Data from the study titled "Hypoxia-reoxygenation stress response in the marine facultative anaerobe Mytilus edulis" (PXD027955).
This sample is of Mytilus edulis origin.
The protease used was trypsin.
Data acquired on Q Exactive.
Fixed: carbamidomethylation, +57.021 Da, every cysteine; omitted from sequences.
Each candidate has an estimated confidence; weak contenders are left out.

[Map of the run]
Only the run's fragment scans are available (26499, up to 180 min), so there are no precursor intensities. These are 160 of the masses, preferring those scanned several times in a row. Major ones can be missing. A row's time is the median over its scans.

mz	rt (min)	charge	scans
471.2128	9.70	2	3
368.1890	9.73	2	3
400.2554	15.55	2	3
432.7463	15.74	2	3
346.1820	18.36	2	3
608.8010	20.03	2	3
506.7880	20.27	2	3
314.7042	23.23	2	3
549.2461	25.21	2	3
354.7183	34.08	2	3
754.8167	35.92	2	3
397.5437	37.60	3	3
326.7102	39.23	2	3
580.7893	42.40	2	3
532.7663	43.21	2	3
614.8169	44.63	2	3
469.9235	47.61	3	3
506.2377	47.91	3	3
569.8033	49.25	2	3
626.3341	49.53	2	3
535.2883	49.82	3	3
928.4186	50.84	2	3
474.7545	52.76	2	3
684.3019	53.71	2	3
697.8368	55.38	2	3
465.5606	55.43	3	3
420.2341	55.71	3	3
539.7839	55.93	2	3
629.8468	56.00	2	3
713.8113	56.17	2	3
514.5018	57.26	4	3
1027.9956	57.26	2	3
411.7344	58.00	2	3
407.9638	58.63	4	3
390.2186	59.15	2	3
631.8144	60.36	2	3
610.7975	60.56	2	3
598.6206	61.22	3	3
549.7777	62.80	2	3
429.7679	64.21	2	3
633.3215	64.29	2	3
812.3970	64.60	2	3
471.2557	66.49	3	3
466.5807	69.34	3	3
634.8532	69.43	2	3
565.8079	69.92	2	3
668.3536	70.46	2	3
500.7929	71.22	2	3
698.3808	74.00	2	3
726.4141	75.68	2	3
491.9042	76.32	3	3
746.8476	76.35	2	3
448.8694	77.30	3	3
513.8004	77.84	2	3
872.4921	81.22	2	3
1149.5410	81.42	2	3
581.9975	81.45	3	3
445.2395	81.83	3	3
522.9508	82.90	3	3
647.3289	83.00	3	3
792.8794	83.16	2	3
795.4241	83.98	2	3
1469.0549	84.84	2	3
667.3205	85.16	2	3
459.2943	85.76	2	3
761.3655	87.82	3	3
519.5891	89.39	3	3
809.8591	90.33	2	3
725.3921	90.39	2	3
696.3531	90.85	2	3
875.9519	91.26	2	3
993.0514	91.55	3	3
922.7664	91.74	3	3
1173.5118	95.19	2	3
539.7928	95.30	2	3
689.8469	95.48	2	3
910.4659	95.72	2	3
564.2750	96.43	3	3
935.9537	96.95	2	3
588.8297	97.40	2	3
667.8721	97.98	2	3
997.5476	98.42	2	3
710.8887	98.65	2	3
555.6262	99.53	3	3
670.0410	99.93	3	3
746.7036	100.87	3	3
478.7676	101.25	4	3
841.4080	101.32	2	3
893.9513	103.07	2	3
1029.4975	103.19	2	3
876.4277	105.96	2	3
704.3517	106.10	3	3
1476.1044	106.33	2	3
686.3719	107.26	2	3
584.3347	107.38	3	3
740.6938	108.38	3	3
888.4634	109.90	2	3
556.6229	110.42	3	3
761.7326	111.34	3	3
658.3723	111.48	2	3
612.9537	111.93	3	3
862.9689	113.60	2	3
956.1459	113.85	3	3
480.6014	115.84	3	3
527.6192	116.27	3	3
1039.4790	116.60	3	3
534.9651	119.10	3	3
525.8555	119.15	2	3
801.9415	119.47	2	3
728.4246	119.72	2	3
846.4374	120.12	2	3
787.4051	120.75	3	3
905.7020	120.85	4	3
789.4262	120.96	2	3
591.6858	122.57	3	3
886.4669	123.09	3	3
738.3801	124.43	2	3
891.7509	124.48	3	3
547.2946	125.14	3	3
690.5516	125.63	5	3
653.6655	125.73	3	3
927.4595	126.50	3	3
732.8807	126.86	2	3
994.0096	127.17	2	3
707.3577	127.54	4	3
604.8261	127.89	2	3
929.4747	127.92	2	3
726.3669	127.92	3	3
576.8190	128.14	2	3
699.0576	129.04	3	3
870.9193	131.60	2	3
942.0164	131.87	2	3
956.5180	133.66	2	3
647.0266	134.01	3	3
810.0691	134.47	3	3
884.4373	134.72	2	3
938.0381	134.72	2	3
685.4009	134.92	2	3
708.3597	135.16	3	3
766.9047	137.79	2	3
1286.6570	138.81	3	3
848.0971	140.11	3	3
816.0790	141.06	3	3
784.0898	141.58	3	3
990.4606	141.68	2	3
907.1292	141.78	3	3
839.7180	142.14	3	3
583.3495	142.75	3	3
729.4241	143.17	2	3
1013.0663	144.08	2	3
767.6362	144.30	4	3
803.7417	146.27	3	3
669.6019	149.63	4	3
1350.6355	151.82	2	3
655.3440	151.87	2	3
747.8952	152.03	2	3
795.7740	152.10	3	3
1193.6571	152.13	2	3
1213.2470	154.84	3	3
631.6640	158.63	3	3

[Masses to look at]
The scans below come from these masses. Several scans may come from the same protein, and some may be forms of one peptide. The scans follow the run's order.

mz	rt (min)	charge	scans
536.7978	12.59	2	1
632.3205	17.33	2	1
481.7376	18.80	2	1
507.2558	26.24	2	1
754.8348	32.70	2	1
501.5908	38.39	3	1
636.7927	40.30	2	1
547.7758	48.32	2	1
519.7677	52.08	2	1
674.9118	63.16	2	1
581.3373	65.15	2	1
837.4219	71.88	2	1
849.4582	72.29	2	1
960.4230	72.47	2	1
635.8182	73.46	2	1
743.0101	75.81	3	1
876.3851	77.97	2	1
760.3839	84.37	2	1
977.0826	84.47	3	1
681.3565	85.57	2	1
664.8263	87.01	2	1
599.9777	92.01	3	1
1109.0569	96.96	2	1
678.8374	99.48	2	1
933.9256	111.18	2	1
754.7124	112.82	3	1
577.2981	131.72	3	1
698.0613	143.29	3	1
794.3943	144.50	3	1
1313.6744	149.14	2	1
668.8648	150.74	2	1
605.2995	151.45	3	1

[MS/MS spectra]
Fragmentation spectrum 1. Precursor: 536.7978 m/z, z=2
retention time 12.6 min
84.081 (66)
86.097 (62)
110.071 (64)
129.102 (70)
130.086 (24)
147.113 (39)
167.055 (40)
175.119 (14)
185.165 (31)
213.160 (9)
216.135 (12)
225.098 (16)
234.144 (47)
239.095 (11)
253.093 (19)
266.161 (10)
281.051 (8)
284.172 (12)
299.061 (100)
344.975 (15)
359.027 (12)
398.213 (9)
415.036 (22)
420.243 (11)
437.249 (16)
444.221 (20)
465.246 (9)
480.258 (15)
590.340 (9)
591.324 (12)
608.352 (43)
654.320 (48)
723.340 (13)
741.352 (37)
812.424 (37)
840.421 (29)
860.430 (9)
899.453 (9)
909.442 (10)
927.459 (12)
ID: LVDHPLNHK
Probability correct: 99%
From: Small ribosomal subunit protein uS9m (MEDL_66550, A0A8S3VC88)
Marked peaks:
K-NH3 immonium 84.081
L/I immonium 86.097
H immonium 110.071
y1-H2O+ 129.102
y1-NH3+ 130.086
y1+ 147.113
a2+ 185.165
b2+ 213.160
y2-H2O+ 266.161
y2+ 284.172
y3+ 398.213
a4+ 437.249
b4+ 465.246
y8++ 480.258
y5-NH3+ 591.324
y5+ 608.352
y7+ 860.430
Likely co-fragmented peptide: VREPGDSVSK, charge 2, m/z 537.28; its peaks: y2+ 234.144, y4+ 420.243, b6+ 654.320, b7+ 741.352, b8+ 840.421, b9+ 927.459

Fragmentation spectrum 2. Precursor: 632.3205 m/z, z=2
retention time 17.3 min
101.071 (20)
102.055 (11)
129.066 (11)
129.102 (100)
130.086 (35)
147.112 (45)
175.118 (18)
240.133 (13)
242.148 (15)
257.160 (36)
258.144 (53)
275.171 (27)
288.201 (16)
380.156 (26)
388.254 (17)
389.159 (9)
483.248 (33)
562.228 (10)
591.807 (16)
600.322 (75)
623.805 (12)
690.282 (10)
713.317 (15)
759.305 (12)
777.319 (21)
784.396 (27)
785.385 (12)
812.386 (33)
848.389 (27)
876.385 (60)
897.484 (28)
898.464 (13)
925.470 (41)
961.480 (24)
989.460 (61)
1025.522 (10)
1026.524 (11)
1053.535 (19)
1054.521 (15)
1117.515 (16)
ID: REEM[Oxidation]QSVLQK
Probability correct: 99%
From: Large ribosomal subunit protein eL36 (MEDL_18049, A0A8S3R313)
Marked peaks:
Q immonium 101.071
E immonium 102.055
y1-H2O+ 129.102
y1-NH3+ 130.086
y1+ 147.112
int LQ 242.148
y2-H2O+ 257.160
y2-NH3+ 258.144
y2+ 275.171
b6-H2O++ 380.156
y3+ 388.254
b6++ 389.159
b4+ 562.228
parent-CH4SO++ 600.322
parent-NH3++ 623.805
b5+ 690.282
b6-CH4SO+ 713.317
b6-H2O+ 759.305
b6+ 777.319
b7-CH4SO+ 812.386
a7+ 848.389
b7+ 876.385
b8-CH4SO+ 925.470
y8-NH3+ 961.480
b8+ 989.460
b9-CH4SO+ 1053.535
b9+ 1117.515

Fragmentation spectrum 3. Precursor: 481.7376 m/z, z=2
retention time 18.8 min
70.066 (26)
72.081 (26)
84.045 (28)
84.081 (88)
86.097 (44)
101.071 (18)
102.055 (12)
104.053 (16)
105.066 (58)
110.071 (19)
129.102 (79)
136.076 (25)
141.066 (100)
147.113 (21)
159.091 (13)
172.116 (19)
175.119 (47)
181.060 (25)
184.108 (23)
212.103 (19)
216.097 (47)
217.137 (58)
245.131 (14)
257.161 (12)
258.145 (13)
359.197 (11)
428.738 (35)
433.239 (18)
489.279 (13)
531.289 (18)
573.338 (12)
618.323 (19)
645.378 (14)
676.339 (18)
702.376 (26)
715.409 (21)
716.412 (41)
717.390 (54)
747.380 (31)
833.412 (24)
ID: SQAGWSAQK
Probability correct: 90%
From: General vesicular transport factor p115 (MEDL_51634, A0A8S3U061)
Marked peaks:
Q-NH3 immonium 84.045
K-NH3 immonium 84.081
Q immonium 101.071
y1-H2O+ 129.102
y1+ 147.113
W immonium 159.091
b2+ 216.097
y2-H2O+ 257.161
y2-NH3+ 258.145
y4+ 433.239
y6+ 676.339
y7+ 747.380

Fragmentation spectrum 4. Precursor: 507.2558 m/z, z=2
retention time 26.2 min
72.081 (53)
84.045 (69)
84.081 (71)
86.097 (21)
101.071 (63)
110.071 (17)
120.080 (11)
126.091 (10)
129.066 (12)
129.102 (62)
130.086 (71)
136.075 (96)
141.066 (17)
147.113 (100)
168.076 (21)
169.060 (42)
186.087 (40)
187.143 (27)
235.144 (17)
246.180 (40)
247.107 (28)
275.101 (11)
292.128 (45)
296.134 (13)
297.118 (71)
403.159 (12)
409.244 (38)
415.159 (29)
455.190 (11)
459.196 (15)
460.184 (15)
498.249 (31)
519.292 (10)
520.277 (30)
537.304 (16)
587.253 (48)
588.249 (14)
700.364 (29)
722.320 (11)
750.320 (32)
ID: QGQYQYVK
Probability correct: 99%
From: Synaptic vesicle membrane protein VAT-1,Synaptic vesicle membrane protein VAT-1 homolog-like,Synaptic vesicle membrane protein VAT-1 homolog (MEDL_63081, A0A8S3VCN7)
Marked peaks:
V immonium 72.081
Q-NH3 immonium 84.045
K-NH3 immonium 84.081
a1+ 101.071
y1-H2O+ 129.102
y1-NH3+ 130.086
Y immonium 136.075
y1+ 147.113
b2-H2O+ 168.076
b2-NH3+ 169.060
b2+ 186.087
y2+ 246.180
int QY 292.128
b3-H2O+ 296.134
b3-NH3+ 297.118
y3+ 409.244
int YQY 455.190
b4-H2O+ 459.196
b4-NH3+ 460.184
parent-H2O++ 498.249
y4-H2O+ 519.292
y4-NH3+ 520.277
y4+ 537.304
b5-H2O+ 587.253
y5+ 700.364
b6-H2O+ 750.320

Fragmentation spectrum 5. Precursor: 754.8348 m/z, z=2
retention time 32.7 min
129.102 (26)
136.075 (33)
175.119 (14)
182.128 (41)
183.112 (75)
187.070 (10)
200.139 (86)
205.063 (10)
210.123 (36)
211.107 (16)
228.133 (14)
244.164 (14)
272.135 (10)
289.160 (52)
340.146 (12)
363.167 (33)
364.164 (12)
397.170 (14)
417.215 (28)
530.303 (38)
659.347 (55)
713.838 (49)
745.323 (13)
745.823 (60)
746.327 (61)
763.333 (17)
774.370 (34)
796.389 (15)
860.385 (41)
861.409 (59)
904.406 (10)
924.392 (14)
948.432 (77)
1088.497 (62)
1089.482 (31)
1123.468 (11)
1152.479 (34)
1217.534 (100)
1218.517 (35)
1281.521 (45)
ID: QVEGM[Oxidation]SSDELQNR
Probability correct: 99%
From: Outer dynein arm-docking complex subunit 4 (MEDL_26911, A0A8S3RVX5)
Marked peaks:
y1+ 175.119
int EG 187.070
a2+ 200.139
int GM[Oxidation] 205.063
b2-H2O+ 210.123
b2-NH3+ 211.107
b2+ 228.133
y2-NH3+ 272.135
y2+ 289.160
b3-NH3+ 340.146
b4-NH3+ 397.170
y3+ 417.215
y4+ 530.303
y5+ 659.347
parent-H2O++ 745.823
parent-NH3++ 746.327
y6+ 774.370
y7+ 861.409
y8+ 948.432
y10-CH4SO+ 1088.497
y10+ 1152.479
y11-CH4SO+ 1217.534
y11+ 1281.521

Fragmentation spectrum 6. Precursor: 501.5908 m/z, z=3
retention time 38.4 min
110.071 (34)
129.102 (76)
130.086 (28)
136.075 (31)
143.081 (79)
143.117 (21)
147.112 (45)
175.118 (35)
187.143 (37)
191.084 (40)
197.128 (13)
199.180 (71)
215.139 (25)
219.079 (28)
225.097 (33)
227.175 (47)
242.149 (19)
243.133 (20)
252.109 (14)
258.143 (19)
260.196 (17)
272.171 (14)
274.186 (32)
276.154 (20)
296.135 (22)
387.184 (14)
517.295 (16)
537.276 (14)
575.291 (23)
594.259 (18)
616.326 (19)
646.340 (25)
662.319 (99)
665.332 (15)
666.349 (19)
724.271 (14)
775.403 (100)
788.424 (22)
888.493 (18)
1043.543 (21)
ID: SMAAVGSSQHTLSVK
Probability correct: 60%
Close rivals: M[Oxidation]VDNDALPIEQIK at M+1 (5%)
More than one sequence is compatible with the scan.
From: Propionyl-CoA carboxylase beta chain, mitochondrial (MEDL_7162, A0A8S3Q9R1), if the peptide is right
Marked peaks (best match):
H immonium 110.071
y1-H2O+ 129.102
y1-NH3+ 130.086
y1+ 147.112
a2+ 191.084
y4-NH3++ 215.139
b2+ 219.079
y10+ 1043.543

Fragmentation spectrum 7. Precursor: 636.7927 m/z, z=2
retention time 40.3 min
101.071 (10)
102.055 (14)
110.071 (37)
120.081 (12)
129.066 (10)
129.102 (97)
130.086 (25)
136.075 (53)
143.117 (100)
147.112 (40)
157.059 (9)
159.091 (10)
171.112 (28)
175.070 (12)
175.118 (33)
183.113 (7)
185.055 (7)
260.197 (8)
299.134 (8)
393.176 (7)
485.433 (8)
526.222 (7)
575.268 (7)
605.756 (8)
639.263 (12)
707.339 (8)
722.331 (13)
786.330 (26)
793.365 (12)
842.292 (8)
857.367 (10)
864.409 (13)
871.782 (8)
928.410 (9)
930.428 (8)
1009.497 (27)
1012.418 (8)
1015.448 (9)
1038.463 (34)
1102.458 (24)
ID: AVSSAAFM[Oxidation]EESK
Probability correct: 99%
From: General vesicular transport factor p115 (MEDL_51634, A0A8S3U061)
Marked peaks:
E immonium 102.055
F immonium 120.081
y1-H2O+ 129.102
y1-NH3+ 130.086
a2+ 143.117
y1+ 147.112
b2+ 171.112
y5-CH4SO+ 575.268
y5+ 639.263
y6-CH4SO+ 722.331
y6+ 786.330
y7-CH4SO+ 793.365
y7+ 857.367
y8-CH4SO+ 864.409
y8+ 928.410
y10-CH4SO+ 1038.463
y10+ 1102.458

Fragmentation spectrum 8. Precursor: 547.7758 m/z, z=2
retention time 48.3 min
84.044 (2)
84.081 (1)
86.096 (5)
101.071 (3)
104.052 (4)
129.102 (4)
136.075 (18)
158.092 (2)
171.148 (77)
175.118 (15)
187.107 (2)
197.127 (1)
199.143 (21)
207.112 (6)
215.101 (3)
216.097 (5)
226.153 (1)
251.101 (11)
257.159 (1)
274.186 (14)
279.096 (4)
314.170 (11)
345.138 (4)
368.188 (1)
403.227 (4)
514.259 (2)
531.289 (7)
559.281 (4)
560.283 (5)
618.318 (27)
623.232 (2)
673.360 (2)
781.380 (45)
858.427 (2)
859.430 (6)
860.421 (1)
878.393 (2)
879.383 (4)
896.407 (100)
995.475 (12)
ID: VVDYSQEVR
Probability correct: 99%
From: Synaptic vesicle membrane protein VAT-1,Synaptic vesicle membrane protein VAT-1 homolog-like,Synaptic vesicle membrane protein VAT-1 homolog (MEDL_63081, A0A8S3VCN7)
Marked peaks:
E-H2O immonium 84.044
Q immonium 101.071
Y immonium 136.075
y1-NH3+ 158.092
a2+ 171.148
y1+ 175.118
int VD-CO 187.107
b2+ 199.143
int VD 215.101
int SQ 216.097
int YS 251.101
y2-NH3+ 257.159
y2+ 274.186
int DY 279.096
b3+ 314.170
int SQE 345.138
y3+ 403.227
y4-NH3+ 514.259
y4+ 531.289
y5+ 618.318
y6+ 781.380
y7-H2O+ 878.393
y7-NH3+ 879.383
y7+ 896.407
y8+ 995.475

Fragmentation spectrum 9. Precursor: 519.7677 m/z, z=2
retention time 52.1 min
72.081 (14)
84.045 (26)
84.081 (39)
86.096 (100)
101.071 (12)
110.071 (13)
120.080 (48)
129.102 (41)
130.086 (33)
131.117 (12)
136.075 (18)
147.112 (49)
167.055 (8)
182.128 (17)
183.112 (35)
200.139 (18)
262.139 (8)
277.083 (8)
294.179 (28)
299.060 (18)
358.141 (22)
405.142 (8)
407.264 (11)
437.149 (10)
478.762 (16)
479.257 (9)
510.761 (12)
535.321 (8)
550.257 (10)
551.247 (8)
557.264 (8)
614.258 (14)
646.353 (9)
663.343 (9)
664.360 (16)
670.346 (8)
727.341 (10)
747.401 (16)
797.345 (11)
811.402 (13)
ID: QVM[Oxidation]EQLFK
Probability correct: 99%
From: Synaptic vesicle membrane protein VAT-1,Synaptic vesicle membrane protein VAT-1 homolog-like,Synaptic vesicle membrane protein VAT-1 homolog (MEDL_63081, A0A8S3VCN7)
Marked peaks:
V immonium 72.081
E-H2O immonium 84.045
K-NH3 immonium 84.081
L/I immonium 86.096
a1+ 101.071
F immonium 120.080
y1-H2O+ 129.102
y1-NH3+ 130.086
y1+ 147.112
a2+ 200.139
int M[Oxidation]E 277.083
y2+ 294.179
b3-NH3+ 358.141
int M[Oxidation]EQ 405.142
y3+ 407.264
parent-H2O++ 510.761
y4+ 535.321
b5-H2O+ 614.258
y5-H2O+ 646.353
y5+ 664.360
b6-H2O+ 727.341
y6-CH4SO+ 747.401
y6+ 811.402

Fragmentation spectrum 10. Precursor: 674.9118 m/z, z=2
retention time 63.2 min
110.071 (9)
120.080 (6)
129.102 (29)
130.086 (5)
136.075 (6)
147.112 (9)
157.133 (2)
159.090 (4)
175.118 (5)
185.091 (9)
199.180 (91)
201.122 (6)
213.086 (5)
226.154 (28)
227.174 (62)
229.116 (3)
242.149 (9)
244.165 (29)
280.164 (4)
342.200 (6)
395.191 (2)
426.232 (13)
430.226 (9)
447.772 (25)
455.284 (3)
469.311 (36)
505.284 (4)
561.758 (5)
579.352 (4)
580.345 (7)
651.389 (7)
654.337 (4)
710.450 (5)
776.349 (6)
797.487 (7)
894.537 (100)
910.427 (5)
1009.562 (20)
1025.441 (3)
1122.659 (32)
ID: IILDPSLQPKPK
Probability correct: 99%
From: Synaptic vesicle membrane protein VAT-1,Synaptic vesicle membrane protein VAT-1 homolog-like,Synaptic vesicle membrane protein VAT-1 homolog (MEDL_63081, A0A8S3VCN7)
Marked peaks:
y1-H2O+ 129.102
y1-NH3+ 130.086
y1+ 147.112
int PS 185.091
a2+ 199.180
int SL 201.122
int DP 213.086
y2-H2O+ 226.154
b2+ 227.174
int LD 229.116
int LQ 242.149
y2+ 244.165
int ILD 342.200
int PSLQ 426.232
y8++ 447.772
b4+ 455.284
y4+ 469.311
y9++ 505.284
y5-NH3+ 580.345
y6+ 710.450
y7+ 797.487
y8+ 894.537
y9+ 1009.562

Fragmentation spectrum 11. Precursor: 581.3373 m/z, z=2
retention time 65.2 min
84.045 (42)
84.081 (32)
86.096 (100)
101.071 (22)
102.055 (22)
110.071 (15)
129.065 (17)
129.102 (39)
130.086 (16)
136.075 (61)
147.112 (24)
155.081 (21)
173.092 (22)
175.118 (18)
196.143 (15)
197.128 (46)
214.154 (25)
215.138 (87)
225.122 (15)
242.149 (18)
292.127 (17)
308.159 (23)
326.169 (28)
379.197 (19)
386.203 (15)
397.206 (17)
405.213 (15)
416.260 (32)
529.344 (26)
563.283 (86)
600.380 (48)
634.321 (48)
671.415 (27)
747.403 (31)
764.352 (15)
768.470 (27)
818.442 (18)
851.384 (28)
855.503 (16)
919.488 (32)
ID: QLYQIIQQK
Probability correct: 90%
From: General vesicular transport factor p115 (MEDL_51634, A0A8S3U061)
Marked peaks:
Q-NH3 immonium 84.045
K-NH3 immonium 84.081
L/I immonium 86.096
a1+ 101.071
y1-H2O+ 129.102
y1-NH3+ 130.086
Y immonium 136.075
y1+ 147.112
a2+ 214.154
b2-NH3+ 225.122
b2+ 242.149
y3-NH3+ 386.203
b3+ 405.213
Likely co-fragmented peptide: EITALAPSTMK, charge 2, m/z 581.31; its peaks: y5+ 563.283, y6+ 634.321, y7+ 747.403, y8+ 818.442, y9+ 919.488

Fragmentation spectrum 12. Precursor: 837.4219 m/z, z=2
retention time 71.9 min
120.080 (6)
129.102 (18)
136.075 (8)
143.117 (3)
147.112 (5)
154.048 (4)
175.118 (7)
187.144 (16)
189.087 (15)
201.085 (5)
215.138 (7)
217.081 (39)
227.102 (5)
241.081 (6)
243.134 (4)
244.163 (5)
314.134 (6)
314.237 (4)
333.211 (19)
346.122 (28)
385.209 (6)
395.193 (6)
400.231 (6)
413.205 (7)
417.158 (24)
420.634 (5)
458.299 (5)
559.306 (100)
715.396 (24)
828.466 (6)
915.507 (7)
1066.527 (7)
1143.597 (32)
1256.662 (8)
ID: SEEAINNSIGVPESVK at M+1
Probability correct: 99%
From: Outer dynein arm-docking complex subunit 4 (MEDL_26911, A0A8S3RVX5)
Marked peaks:
y1-H2O+ 129.102
y1+ 147.112
a2+ 189.087
int EA 201.085
b2+ 217.081
int PE 227.102
int PES 314.134
y3+ 333.211
b3+ 346.122
b4+ 417.158
y5+ 559.306
y7+ 715.396
y9+ 915.507
y11+ 1143.597
y12+ 1256.662

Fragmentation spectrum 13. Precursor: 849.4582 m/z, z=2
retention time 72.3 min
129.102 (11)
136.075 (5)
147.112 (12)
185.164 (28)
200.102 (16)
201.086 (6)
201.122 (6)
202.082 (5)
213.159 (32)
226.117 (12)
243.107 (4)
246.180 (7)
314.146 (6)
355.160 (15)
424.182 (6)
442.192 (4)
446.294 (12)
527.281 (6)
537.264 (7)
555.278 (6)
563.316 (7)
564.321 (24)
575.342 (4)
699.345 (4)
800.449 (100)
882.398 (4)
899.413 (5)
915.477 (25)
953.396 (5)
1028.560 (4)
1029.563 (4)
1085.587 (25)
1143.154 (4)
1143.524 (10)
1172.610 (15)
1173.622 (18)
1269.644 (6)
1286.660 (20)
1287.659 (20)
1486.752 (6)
ID: VLAQNSGLDPQESIVK
Probability correct: 99%
From: CCT6 (MEDL_17466, A0A8S3R7S1)
Marked peaks:
y1-H2O+ 129.102
y1+ 147.112
a2+ 185.164
int AQ 200.102
int SI 201.122
int NS 202.082
b2+ 213.159
int PQ 226.117
int QN 243.107
y2+ 246.180
int AQN 314.146
int PQE 355.160
int PQES 442.192
y4+ 446.294
int PQESI 555.278
y5+ 575.342
y13-NH3++ 699.345
y7+ 800.449
y8+ 915.477
y9+ 1028.560
y9+ 13C 1029.563
y10+ 1085.587
y11+ 1172.610
y11+ 13C 1173.622
y12-NH3+ 1269.644
y12+ 1286.660
y12+ 13C 1287.659

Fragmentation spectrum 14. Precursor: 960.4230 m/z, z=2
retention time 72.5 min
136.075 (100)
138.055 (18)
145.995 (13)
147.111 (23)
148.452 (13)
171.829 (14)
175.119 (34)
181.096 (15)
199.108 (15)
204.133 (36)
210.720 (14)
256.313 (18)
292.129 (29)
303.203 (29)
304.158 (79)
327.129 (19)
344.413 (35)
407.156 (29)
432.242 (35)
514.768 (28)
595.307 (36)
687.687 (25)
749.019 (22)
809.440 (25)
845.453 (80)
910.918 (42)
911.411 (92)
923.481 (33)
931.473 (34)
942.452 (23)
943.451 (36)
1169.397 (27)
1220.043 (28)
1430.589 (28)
ID: YQDAM[Oxidation]DEQNTLYEVGK
Probability correct: 99%
From: Small ribosomal subunit protein uS9m (MEDL_66550, A0A8S3VC88)
Marked peaks:
Y immonium 136.075
y1+ 147.111
y2+ 204.133
b2+ 292.129
y3+ 303.203
b3+ 407.156
y4+ 432.242
y5+ 595.307
y7+ 809.440
y8+ 923.481

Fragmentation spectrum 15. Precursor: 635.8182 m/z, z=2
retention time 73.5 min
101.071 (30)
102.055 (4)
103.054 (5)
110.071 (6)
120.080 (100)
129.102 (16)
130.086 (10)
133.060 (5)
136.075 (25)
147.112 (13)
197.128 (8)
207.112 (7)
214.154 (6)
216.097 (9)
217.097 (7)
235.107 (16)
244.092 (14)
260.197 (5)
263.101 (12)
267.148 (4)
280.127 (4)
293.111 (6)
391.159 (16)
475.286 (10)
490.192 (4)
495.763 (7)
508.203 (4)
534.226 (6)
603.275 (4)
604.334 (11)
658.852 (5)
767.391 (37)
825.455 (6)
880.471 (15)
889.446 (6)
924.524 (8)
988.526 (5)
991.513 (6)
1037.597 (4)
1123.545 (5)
ID: FDQIYENTLK
Probability correct: 99%
From: Small ribosomal subunit protein uS9m (MEDL_66550, A0A8S3VC88)
Marked peaks:
Q immonium 101.071
E immonium 102.055
F immonium 120.080
y1-H2O+ 129.102
y1-NH3+ 130.086
Y immonium 136.075
y1+ 147.112
int NT 216.097
a2+ 235.107
int DQ 244.092
y2+ 260.197
b2+ 263.101
int YE 293.111
b3+ 391.159
y4+ 475.286
y8-H2O++ 495.763
int YENT 508.203
y5+ 604.334
y6+ 767.391
y7+ 880.471
y8-NH3+ 991.513
y9+ 1123.545

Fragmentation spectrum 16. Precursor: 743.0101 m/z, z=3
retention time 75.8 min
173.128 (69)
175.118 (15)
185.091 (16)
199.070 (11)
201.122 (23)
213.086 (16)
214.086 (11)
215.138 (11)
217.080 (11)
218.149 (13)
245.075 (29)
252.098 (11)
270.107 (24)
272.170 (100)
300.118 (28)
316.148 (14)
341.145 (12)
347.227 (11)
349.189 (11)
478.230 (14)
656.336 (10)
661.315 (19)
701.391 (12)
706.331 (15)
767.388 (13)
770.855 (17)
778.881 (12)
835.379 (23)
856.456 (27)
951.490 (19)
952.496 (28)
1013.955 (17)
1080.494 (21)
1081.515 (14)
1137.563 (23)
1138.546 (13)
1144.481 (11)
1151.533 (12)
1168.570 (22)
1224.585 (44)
ID: SLDEIEEDQSEGKYEQSLK
Probability correct: 99%
From: Outer dynein arm-docking complex subunit 4 (MEDL_26911, A0A8S3RVX5)
Marked peaks:
a2+ 173.128
b2+ 201.122
b3+ 316.148
y3+ 347.227
int EGKY 478.230
y12++ 706.331
y6+ 767.388
y13++ 770.855
y14++ 835.379
y8+ 952.496
y17++ 1013.955
y10-NH3+ 1151.533
y10+ 1168.570

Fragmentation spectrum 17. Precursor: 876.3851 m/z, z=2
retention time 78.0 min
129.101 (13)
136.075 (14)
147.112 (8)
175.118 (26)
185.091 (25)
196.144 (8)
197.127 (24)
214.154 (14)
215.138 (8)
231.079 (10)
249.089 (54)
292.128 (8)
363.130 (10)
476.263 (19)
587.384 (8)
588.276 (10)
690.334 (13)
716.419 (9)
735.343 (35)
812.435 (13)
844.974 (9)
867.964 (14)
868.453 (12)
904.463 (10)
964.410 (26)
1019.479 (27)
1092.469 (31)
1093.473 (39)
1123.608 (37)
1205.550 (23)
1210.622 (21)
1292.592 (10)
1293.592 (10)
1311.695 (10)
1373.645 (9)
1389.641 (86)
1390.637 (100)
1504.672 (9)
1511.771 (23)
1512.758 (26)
ID: M[Oxidation]TNPSIQNDFSYYR
Probability correct: 99%
From: Protein FAM49 homolog,Protein FAM49A,Protein FAM49B (MEDL_47379, A0A8S3U1B7)
Marked peaks:
Y immonium 136.075
y1+ 175.118
b2-CH4SO+ 185.091
b2-H2O+ 231.079
b2+ 249.089
b3+ 363.130
y4+ 588.276
y5+ 735.343
y7+ 964.410
y8+ 1092.469
y8+ 13C 1093.473
y9+ 1205.550
y10+ 1292.592
y10+ 13C 1293.592
y11+ 1389.641
y11+ 13C 1390.637

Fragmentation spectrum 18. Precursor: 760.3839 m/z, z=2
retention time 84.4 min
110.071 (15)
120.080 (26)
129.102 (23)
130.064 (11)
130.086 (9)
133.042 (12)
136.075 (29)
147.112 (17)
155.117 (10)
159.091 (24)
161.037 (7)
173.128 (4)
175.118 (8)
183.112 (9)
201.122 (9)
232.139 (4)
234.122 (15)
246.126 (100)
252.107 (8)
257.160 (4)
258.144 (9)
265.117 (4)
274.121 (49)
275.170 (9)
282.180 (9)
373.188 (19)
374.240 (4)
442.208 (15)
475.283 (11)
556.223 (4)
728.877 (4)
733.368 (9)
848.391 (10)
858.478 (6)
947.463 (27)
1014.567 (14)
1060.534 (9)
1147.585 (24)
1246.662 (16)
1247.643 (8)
ID: CLVSIVDEETVQK
Probability correct: 99%
From: Small ribosomal subunit protein uS9m (MEDL_66550, A0A8S3VC88)
Marked peaks:
y1-H2O+ 129.102
y1-NH3+ 130.086
a1+ 133.042
y1+ 147.112
int SI-CO 173.128
int SI-H2O 183.112
int SI 201.122
a2+ 246.126
y2-H2O+ 257.160
y2-NH3+ 258.144
b2+ 274.121
y2+ 275.170
b3+ 373.188
y3+ 374.240
b4-H2O+ 442.208
y4+ 475.283
y6+ 733.368
y7+ 848.391
y8+ 947.463
y9+ 1060.534
y10+ 1147.585
y11+ 1246.662

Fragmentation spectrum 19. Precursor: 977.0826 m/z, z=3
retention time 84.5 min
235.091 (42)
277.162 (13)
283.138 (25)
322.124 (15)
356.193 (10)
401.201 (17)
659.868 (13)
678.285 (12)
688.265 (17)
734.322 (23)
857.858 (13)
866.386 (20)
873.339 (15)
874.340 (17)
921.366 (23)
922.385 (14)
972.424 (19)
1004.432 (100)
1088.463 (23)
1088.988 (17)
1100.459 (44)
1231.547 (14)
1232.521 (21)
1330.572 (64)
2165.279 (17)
ID: HGYNTDANVQMVHYTFEPANSTESSE at M+1
Probability correct: 90%
From: NDUFB8 (MEDL_59024, A0A8S3USR0)
Marked peaks:
y2+ 235.091
int PAN 283.138
y3+ 322.124
b6+ 688.265
b13++ 734.322
b15-NH3++ 857.858
b15++ 866.386
b8+ 873.339
b8+ 13C 874.340
y9+ 921.366
b9+ 972.424
b17++ 1004.432
b19++ 1088.463
b10+ 1100.459
b12+ 1330.572

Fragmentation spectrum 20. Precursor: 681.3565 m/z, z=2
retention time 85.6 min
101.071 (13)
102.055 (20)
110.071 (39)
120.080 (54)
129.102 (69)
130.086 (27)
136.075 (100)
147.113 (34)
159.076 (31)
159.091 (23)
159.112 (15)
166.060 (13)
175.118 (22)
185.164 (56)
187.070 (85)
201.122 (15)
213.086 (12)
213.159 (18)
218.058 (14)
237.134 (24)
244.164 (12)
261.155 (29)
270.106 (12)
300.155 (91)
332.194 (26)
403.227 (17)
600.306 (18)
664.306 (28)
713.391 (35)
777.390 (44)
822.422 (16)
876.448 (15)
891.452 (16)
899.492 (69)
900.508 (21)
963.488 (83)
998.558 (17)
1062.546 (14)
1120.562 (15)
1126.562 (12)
ID: GELVSVLNM[Oxidation]AAGGK
Probability correct: 99%
From: Large ribosomal subunit protein uL10m (MEDL_53438, A0A8S3U6I3)
Marked peaks:
E immonium 102.055
y1-H2O+ 129.102
y1-NH3+ 130.086
y1+ 147.113
a2+ 159.076
int LV-CO 185.164
b2+ 187.070
int LV 213.159
y3+ 261.155
b3+ 300.155
y4+ 332.194
y5+ 403.227
y7-CH4SO+ 600.306
y7+ 664.306
y8-CH4SO+ 713.391
y8+ 777.390
y10-CH4SO+ 899.492
y10+ 963.488
y11-CH4SO+ 998.558

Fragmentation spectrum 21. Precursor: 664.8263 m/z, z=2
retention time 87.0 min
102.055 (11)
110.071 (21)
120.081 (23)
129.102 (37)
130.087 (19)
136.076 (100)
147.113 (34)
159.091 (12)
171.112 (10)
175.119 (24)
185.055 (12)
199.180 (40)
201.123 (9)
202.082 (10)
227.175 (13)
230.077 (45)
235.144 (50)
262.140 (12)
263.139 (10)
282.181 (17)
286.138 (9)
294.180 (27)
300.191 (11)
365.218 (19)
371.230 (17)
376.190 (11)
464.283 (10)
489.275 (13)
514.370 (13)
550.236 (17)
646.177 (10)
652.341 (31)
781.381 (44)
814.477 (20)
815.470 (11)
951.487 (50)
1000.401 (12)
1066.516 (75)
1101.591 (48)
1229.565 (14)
ID: VYDGLEYLNSR
Probability correct: 99%
From: Outer dynein arm-docking complex subunit 4 (MEDL_26911, A0A8S3RVX5)
Marked peaks:
E immonium 102.055
Y immonium 136.076
int GL 171.112
y1+ 175.119
int NS 202.082
a2+ 235.144
b2+ 263.139
int DGL 286.138
y3+ 376.190
y4+ 489.275
y5+ 652.341
y6+ 781.381
y8+ 951.487
y9+ 1066.516
y10+ 1229.565

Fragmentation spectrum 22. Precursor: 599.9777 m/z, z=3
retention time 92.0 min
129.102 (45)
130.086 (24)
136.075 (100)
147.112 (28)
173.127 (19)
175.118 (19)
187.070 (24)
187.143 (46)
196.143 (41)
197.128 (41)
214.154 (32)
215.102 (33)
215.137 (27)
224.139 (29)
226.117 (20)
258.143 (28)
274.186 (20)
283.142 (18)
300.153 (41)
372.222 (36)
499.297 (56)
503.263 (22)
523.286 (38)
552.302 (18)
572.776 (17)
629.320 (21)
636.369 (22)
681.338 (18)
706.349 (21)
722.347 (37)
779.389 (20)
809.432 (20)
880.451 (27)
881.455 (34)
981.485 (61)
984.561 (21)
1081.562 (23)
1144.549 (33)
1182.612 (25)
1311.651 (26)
ID: QLLGELYGDKEYLEK
Probability correct: 99%
From: Outer dynein arm-docking complex subunit 4 (MEDL_26911, A0A8S3RVX5)
Marked peaks:
y1-H2O+ 129.102
y1-NH3+ 130.086
Y immonium 136.075
y1+ 147.112
int GE 187.070
a2+ 214.154
b2-H2O+ 224.139
y2-H2O+ 258.143
int LGE 300.153
b5-H2O+ 523.286
y4+ 552.302
y9++ 572.776
y10++ 629.320
b6-H2O+ 636.369
y5+ 681.338
y12++ 722.347
y6+ 809.432
y8+ 981.485
y9+ 1144.549

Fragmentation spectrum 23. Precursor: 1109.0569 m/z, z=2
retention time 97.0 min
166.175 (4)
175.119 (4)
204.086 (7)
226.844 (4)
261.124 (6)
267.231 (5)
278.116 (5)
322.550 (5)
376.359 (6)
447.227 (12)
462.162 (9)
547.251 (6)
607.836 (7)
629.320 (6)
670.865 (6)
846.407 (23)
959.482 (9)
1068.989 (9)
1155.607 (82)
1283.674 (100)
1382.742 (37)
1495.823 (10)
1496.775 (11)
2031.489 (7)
ID: IM[Oxidation]DQAM[Oxidation]LVGAPVIGLNDSGGAR
Probability correct: 90%
From: Propionyl-CoA carboxylase beta chain, mitochondrial (MEDL_7162, A0A8S3Q9R1)
Marked peaks:
y1+ 175.119
b2+ 261.124
y5+ 447.227
int M[Oxidation]DQA 462.162
y9+ 846.407
y10+ 959.482
y12+ 1155.607
y14+ 1283.674
y15+ 1382.742
y16+ 1495.823

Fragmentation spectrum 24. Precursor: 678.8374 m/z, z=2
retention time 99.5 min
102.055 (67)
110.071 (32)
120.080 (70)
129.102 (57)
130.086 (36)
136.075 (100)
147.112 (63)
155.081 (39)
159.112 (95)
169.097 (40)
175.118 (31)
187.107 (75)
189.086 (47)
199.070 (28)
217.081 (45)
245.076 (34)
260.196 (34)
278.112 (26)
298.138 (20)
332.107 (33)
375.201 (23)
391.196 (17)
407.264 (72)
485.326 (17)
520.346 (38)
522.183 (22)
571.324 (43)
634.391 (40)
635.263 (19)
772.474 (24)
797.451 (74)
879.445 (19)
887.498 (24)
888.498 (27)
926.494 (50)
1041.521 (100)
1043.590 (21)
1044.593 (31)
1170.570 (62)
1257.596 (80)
ID: VSEDEYNLFLK
Probability correct: 99%
From: Small ribosomal subunit protein uS9m (MEDL_66550, A0A8S3VC88)
Marked peaks:
E immonium 102.055
F immonium 120.080
y1-H2O+ 129.102
y1-NH3+ 130.086
Y immonium 136.075
y1+ 147.112
a2+ 159.112
b2-H2O+ 169.097
b2+ 187.107
int SE-CO 189.086
int SE-H2O 199.070
int SE 217.081
int ED 245.076
y2+ 260.196
int YN 278.112
b3-H2O+ 298.138
int SED 332.107
int NLF 375.201
int YNL 391.196
y3+ 407.264
y4+ 520.346
int DEYN 522.183
y5+ 634.391
y6+ 797.451
y7+ 926.494
y8+ 1041.521
y9+ 1170.570
y10+ 1257.596

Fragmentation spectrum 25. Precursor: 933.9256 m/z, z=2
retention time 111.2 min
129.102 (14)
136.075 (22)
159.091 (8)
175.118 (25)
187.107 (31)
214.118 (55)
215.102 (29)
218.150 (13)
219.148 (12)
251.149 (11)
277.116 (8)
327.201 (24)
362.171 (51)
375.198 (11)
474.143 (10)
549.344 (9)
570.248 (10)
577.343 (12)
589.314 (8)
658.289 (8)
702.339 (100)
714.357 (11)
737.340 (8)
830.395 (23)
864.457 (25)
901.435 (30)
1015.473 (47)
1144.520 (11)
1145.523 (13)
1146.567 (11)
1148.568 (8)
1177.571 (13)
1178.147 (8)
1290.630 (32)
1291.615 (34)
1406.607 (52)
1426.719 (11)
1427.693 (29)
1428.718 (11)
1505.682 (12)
ID: DVFVDFENAQPTEAER
Probability correct: 99%
From: Protein FAM49 homolog,Protein FAM49A,Protein FAM49B (MEDL_47379, A0A8S3U1B7)
Marked peaks:
y1+ 175.118
a2+ 187.107
b2+ 215.102
int FE 277.116
b3+ 362.171
y3+ 375.198
y6+ 702.339
y7+ 830.395
y8+ 901.435
y9+ 1015.473
y10+ 1144.520
y10+ 13C 1145.523
y12+ 1406.607
y13+ 1505.682

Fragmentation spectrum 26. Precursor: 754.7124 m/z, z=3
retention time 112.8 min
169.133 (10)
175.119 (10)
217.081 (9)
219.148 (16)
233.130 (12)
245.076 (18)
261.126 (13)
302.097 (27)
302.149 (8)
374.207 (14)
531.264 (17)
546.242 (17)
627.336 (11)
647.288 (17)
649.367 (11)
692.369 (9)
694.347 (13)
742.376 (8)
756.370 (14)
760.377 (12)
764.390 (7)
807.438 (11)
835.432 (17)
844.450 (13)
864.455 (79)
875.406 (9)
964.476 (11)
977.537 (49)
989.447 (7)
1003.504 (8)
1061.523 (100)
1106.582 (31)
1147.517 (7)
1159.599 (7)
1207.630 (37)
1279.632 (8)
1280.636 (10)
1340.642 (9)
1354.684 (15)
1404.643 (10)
ID: FVVDLDKNIDINDITPNCR at M+1
Probability correct: 90%
From: PSMC5 (MEDL_56152, A0A8S3UCN0)
Marked peaks:
y1+ 175.119
a2+ 219.148
y4+ 546.242
y5+ 647.288
y6+ 760.377
y7+ 875.406
y8+ 989.447
b10+ 1159.599

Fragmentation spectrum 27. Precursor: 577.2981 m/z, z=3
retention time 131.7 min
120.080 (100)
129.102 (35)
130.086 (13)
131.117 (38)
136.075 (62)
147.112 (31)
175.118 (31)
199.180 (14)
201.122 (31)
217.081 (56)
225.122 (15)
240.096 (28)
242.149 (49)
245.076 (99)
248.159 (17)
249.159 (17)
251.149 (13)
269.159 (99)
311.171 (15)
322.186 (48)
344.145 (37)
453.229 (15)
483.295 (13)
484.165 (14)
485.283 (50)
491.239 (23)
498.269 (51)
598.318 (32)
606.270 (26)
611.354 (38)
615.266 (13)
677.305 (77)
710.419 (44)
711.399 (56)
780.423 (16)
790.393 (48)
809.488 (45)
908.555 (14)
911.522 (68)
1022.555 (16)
ID: EQEDLLVLLADQDTK
Probability correct: 99%
From: General vesicular transport factor p115 (MEDL_51634, A0A8S3U061)
Marked peaks:
y1-H2O+ 129.102
y1-NH3+ 130.086
y1+ 147.112
b2-H2O+ 240.096
y2+ 248.159
b4-H2O+ 484.165
y4+ 491.239
y5+ 606.270
b5+ 615.266
y6+ 677.305
y7+ 790.393

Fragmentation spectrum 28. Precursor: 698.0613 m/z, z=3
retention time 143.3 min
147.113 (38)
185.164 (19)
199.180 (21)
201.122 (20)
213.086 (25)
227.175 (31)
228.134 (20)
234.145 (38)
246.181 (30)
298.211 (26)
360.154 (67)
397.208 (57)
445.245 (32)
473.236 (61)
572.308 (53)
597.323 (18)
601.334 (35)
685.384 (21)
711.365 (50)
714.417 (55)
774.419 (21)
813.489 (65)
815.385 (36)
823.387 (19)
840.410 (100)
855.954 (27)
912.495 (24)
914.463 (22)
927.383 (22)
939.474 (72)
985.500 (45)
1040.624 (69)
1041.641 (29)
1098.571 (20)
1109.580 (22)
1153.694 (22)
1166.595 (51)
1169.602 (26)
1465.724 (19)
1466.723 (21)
ID: KIPDFIVLGGLVENSLYSK
Probability correct: 99%
From: Large ribosomal subunit protein uL10m (MEDL_53438, A0A8S3U6I3)
Marked peaks:
y1+ 147.113
int SL 201.122
int PD 213.086
int LGG 228.134
y2+ 234.145
int PDF 360.154
y3+ 397.208
int IPDF 473.236
int PDFIV 572.308
y5+ 597.323
b5+ 601.334
y6+ 711.365
b6+ 714.417
b7+ 813.489
y7-NH3+ 823.387
y7+ 840.410
y8+ 939.474
y10+ 1109.580
b11+ 1153.694
y11+ 1166.595

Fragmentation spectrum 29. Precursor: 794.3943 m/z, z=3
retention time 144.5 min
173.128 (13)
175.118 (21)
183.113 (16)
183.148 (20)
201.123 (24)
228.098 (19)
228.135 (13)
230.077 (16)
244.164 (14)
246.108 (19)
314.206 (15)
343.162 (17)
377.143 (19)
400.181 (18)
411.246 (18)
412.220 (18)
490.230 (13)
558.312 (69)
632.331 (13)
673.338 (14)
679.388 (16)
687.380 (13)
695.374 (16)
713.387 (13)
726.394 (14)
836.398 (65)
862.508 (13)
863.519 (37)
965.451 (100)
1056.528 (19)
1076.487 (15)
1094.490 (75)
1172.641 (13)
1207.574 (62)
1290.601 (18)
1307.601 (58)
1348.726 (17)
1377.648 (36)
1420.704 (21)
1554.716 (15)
ID: TPSNISLLLSM[Oxidation]LEEYDFHVR at M+1
Probability correct: 85%
From: General vesicular transport factor p115 (MEDL_51634, A0A8S3U061)
Marked peaks:
int IS-CO 173.128
y1+ 175.118
int IS-H2O 183.113
int IS 201.123
int NI 228.135
int ISL 314.206
b4+ 400.181
y3+ 411.246
int PSNI 412.220
y4+ 558.312
y5+ 673.338
b7-H2O+ 695.374
b7+ 713.387
y6+ 836.398
y7+ 965.451
y8-H2O+ 1076.487
y8+ 1094.490
y9+ 1207.574
y10-CH4SO+ 1290.601
y11-CH4SO+ 1377.648
y12+ 1554.716

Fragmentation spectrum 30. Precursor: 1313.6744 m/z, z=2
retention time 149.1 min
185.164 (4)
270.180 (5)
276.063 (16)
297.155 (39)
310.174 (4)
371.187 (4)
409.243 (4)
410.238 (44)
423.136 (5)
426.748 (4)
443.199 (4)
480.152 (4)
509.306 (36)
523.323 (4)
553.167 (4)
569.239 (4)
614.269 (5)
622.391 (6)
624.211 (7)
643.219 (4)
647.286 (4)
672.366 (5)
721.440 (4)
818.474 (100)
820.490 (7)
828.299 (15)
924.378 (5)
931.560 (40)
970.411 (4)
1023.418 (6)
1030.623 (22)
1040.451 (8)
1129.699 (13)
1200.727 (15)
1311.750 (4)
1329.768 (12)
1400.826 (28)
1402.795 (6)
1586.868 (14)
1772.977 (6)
ID: VIGFCDYNAWAEAVVLPAQLVYK
Probability correct: 99%
From: Synaptic vesicle membrane protein VAT-1,Synaptic vesicle membrane protein VAT-1 homolog-like,Synaptic vesicle membrane protein VAT-1 homolog (MEDL_63081, A0A8S3VCN7)
Marked peaks:
a2+ 185.164
b3+ 270.180
int CD 276.063
int PAQ 297.155
y2+ 310.174
y3+ 409.243
int LPAQ 410.238
int NAWA 443.199
int GFCD 480.152
int PAQLV 509.306
int CDYN 553.167
int PAQLVY 672.366
y7+ 818.474
y8+ 931.560
b9-NH3+ 1023.418
y9+ 1030.623
b9+ 1040.451
y10+ 1129.699
y11+ 1200.727
y12-H2O+ 1311.750
y12+ 1329.768
y13+ 1400.826
y14+ 1586.868

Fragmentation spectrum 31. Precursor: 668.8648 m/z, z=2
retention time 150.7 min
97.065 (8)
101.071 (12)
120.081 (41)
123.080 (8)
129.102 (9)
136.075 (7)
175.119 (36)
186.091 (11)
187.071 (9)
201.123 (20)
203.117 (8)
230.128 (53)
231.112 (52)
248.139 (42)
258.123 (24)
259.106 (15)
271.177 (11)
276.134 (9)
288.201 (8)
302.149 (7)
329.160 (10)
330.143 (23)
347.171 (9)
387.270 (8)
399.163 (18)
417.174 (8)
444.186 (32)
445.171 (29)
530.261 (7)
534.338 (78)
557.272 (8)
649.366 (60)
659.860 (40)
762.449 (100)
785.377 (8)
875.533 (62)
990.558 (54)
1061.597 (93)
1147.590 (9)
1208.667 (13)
ID: QFADILDFVLR
Probability correct: 99%
From: Protein FAM49 homolog,Protein FAM49A,Protein FAM49B (MEDL_47379, A0A8S3U1B7)
Marked peaks:
a1+ 101.071
F immonium 120.081
y1+ 175.119
int AD 187.071
a2+ 248.139
b2-H2O+ 258.123
b2-NH3+ 259.106
y2-NH3+ 271.177
b2+ 276.134
y2+ 288.201
b3-H2O+ 329.160
b3-NH3+ 330.143
b3+ 347.171
y3+ 387.270
b4-H2O+ 444.186
b4-NH3+ 445.171
y4+ 534.338
b5-H2O+ 557.272
y5+ 649.366
parent-H2O++ 659.860
y6+ 762.449
b7-H2O+ 785.377
y7+ 875.533
y8+ 990.558
y9+ 1061.597
y10+ 1208.667

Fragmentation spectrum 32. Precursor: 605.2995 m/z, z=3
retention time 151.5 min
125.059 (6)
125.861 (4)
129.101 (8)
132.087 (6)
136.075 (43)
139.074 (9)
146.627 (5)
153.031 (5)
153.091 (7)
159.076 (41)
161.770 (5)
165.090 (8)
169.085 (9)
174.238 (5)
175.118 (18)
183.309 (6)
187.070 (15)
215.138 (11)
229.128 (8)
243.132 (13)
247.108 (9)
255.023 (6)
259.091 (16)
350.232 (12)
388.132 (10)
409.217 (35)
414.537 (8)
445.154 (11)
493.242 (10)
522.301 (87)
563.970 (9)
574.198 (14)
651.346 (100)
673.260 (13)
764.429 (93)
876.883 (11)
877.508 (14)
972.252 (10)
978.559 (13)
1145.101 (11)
ID: DAEEEVYTILELYAR
Probability correct: 99%
From: proline--tRNA ligase (MEDL_28778, A0A8S3S1J6)
Marked peaks:
Y immonium 136.075
a2+ 159.076
y1+ 175.118
b2+ 187.070
int TI 215.138
y2-NH3+ 229.128
int LE 243.132
int EE 259.091
int EEE 388.132
y3+ 409.217
b4+ 445.154
y4+ 522.301
b5+ 574.198
y5+ 651.346
b6+ 673.260
y6+ 764.429
y7+ 877.508
y8+ 978.559

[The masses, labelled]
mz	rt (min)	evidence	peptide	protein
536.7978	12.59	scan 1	LVDHPLNHK	Small ribosomal subunit protein uS9m (A0A8S3VC88)
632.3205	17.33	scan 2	REEM[Oxidation]QSVLQK	Large ribosomal subunit protein eL36 (A0A8S3R313)
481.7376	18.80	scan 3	SQAGWSAQK	General vesicular transport factor p115 (A0A8S3U061)
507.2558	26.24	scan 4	QGQYQYVK	Synaptic vesicle membrane protein VAT-1,Synaptic vesicle membrane protein VAT-1 homolog-like,Synaptic vesicle membrane protein VAT-1 homolog (A0A8S3VCN7)
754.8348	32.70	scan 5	QVEGM[Oxidation]SSDELQNR	Outer dynein arm-docking complex subunit 4 (A0A8S3RVX5)
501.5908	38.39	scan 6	SMAAVGSSQHTLSVK (uncertain)	Propionyl-CoA carboxylase beta chain, mitochondrial (A0A8S3Q9R1), if the peptide is right
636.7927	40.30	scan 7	AVSSAAFM[Oxidation]EESK	General vesicular transport factor p115 (A0A8S3U061)
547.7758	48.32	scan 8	VVDYSQEVR	Synaptic vesicle membrane protein VAT-1,Synaptic vesicle membrane protein VAT-1 homolog-like,Synaptic vesicle membrane protein VAT-1 homolog (A0A8S3VCN7)
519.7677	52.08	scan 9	QVM[Oxidation]EQLFK	Synaptic vesicle membrane protein VAT-1,Synaptic vesicle membrane protein VAT-1 homolog-like,Synaptic vesicle membrane protein VAT-1 homolog (A0A8S3VCN7)
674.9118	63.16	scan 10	IILDPSLQPKPK	Synaptic vesicle membrane protein VAT-1,Synaptic vesicle membrane protein VAT-1 homolog-like,Synaptic vesicle membrane protein VAT-1 homolog (A0A8S3VCN7)
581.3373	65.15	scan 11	QLYQIIQQK	General vesicular transport factor p115 (A0A8S3U061)
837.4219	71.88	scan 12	SEEAINNSIGVPESVK at M+1	Outer dynein arm-docking complex subunit 4 (A0A8S3RVX5)
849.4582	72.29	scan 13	VLAQNSGLDPQESIVK	CCT6 (A0A8S3R7S1)
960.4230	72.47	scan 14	YQDAM[Oxidation]DEQNTLYEVGK	Small ribosomal subunit protein uS9m (A0A8S3VC88)
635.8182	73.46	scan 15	FDQIYENTLK	Small ribosomal subunit protein uS9m (A0A8S3VC88)
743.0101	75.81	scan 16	SLDEIEEDQSEGKYEQSLK	Outer dynein arm-docking complex subunit 4 (A0A8S3RVX5)
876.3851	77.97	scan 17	M[Oxidation]TNPSIQNDFSYYR	Protein FAM49 homolog,Protein FAM49A,Protein FAM49B (A0A8S3U1B7)
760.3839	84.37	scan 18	CLVSIVDEETVQK	Small ribosomal subunit protein uS9m (A0A8S3VC88)
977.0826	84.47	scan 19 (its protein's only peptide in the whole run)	HGYNTDANVQMVHYTFEPANSTESSE at M+1	NDUFB8 (A0A8S3USR0) (rests on one peptide)
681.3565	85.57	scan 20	GELVSVLNM[Oxidation]AAGGK	Large ribosomal subunit protein uL10m (A0A8S3U6I3)
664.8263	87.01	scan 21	VYDGLEYLNSR	Outer dynein arm-docking complex subunit 4 (A0A8S3RVX5)
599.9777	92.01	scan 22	QLLGELYGDKEYLEK	Outer dynein arm-docking complex subunit 4 (A0A8S3RVX5)
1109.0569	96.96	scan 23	IM[Oxidation]DQAM[Oxidation]LVGAPVIGLNDSGGAR	Propionyl-CoA carboxylase beta chain, mitochondrial (A0A8S3Q9R1)
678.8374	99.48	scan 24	VSEDEYNLFLK	Small ribosomal subunit protein uS9m (A0A8S3VC88)
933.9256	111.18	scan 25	DVFVDFENAQPTEAER	Protein FAM49 homolog,Protein FAM49A,Protein FAM49B (A0A8S3U1B7)
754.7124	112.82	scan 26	FVVDLDKNIDINDITPNCR at M+1	PSMC5 (A0A8S3UCN0)
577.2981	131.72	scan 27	EQEDLLVLLADQDTK	General vesicular transport factor p115 (A0A8S3U061)
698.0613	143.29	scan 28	KIPDFIVLGGLVENSLYSK	Large ribosomal subunit protein uL10m (A0A8S3U6I3)
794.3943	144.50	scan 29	TPSNISLLLSM[Oxidation]LEEYDFHVR at M+1	General vesicular transport factor p115 (A0A8S3U061)
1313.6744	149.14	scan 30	VIGFCDYNAWAEAVVLPAQLVYK	Synaptic vesicle membrane protein VAT-1,Synaptic vesicle membrane protein VAT-1 homolog-like,Synaptic vesicle membrane protein VAT-1 homolog (A0A8S3VCN7)
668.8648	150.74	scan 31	QFADILDFVLR	Protein FAM49 homolog,Protein FAM49A,Protein FAM49B (A0A8S3U1B7)
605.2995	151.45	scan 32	DAEEEVYTILELYAR	proline--tRNA ligase (A0A8S3S1J6)

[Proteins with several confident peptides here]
- Scans 1, 14, 15, 18 and 24: 5 peptides of Small ribosomal subunit protein uS9m (MEDL_66550, A0A8S3VC88). These scans cover residues 80-95, 195-204, 225-235, 240-248 and 362-374 of its 407 residues.
- Scans 3, 7, 11, 27 and 29: 5 peptides of General vesicular transport factor p115 (MEDL_51634, A0A8S3U061). These scans cover residues 82-101, 234-242, 592-603, 635-643 and 860-874 of its 884 residues.
- Scans 4, 8, 9, 10 and 30: 5 peptides of Synaptic vesicle membrane protein VAT-1,Synaptic vesicle membrane protein VAT-1 homolog-like,Synaptic vesicle membrane protein VAT-1 homolog (MEDL_63081, A0A8S3VCN7). These scans cover residues 41-63, 147-155, 240-255 and 291-302 of its 332 residues.
- Scans 5, 12, 16, 21 and 22: 5 peptides of Outer dynein arm-docking complex subunit 4 (MEDL_26911, A0A8S3RVX5). These scans cover residues 127-142, 238-252, 274-284, 322-340 and 348-360 of its 798 residues.
- Scans 17, 25 and 31: 3 peptides of Protein FAM49 homolog,Protein FAM49A,Protein FAM49B (MEDL_47379, A0A8S3U1B7). These scans cover residues 9-24, 122-132 and 138-151 of its 317 residues.
- Scans 20 and 28: 2 peptides of Large ribosomal subunit protein uL10m (MEDL_53438, A0A8S3U6I3). These scans cover residues 171-189 and 206-219 of its 249 residues.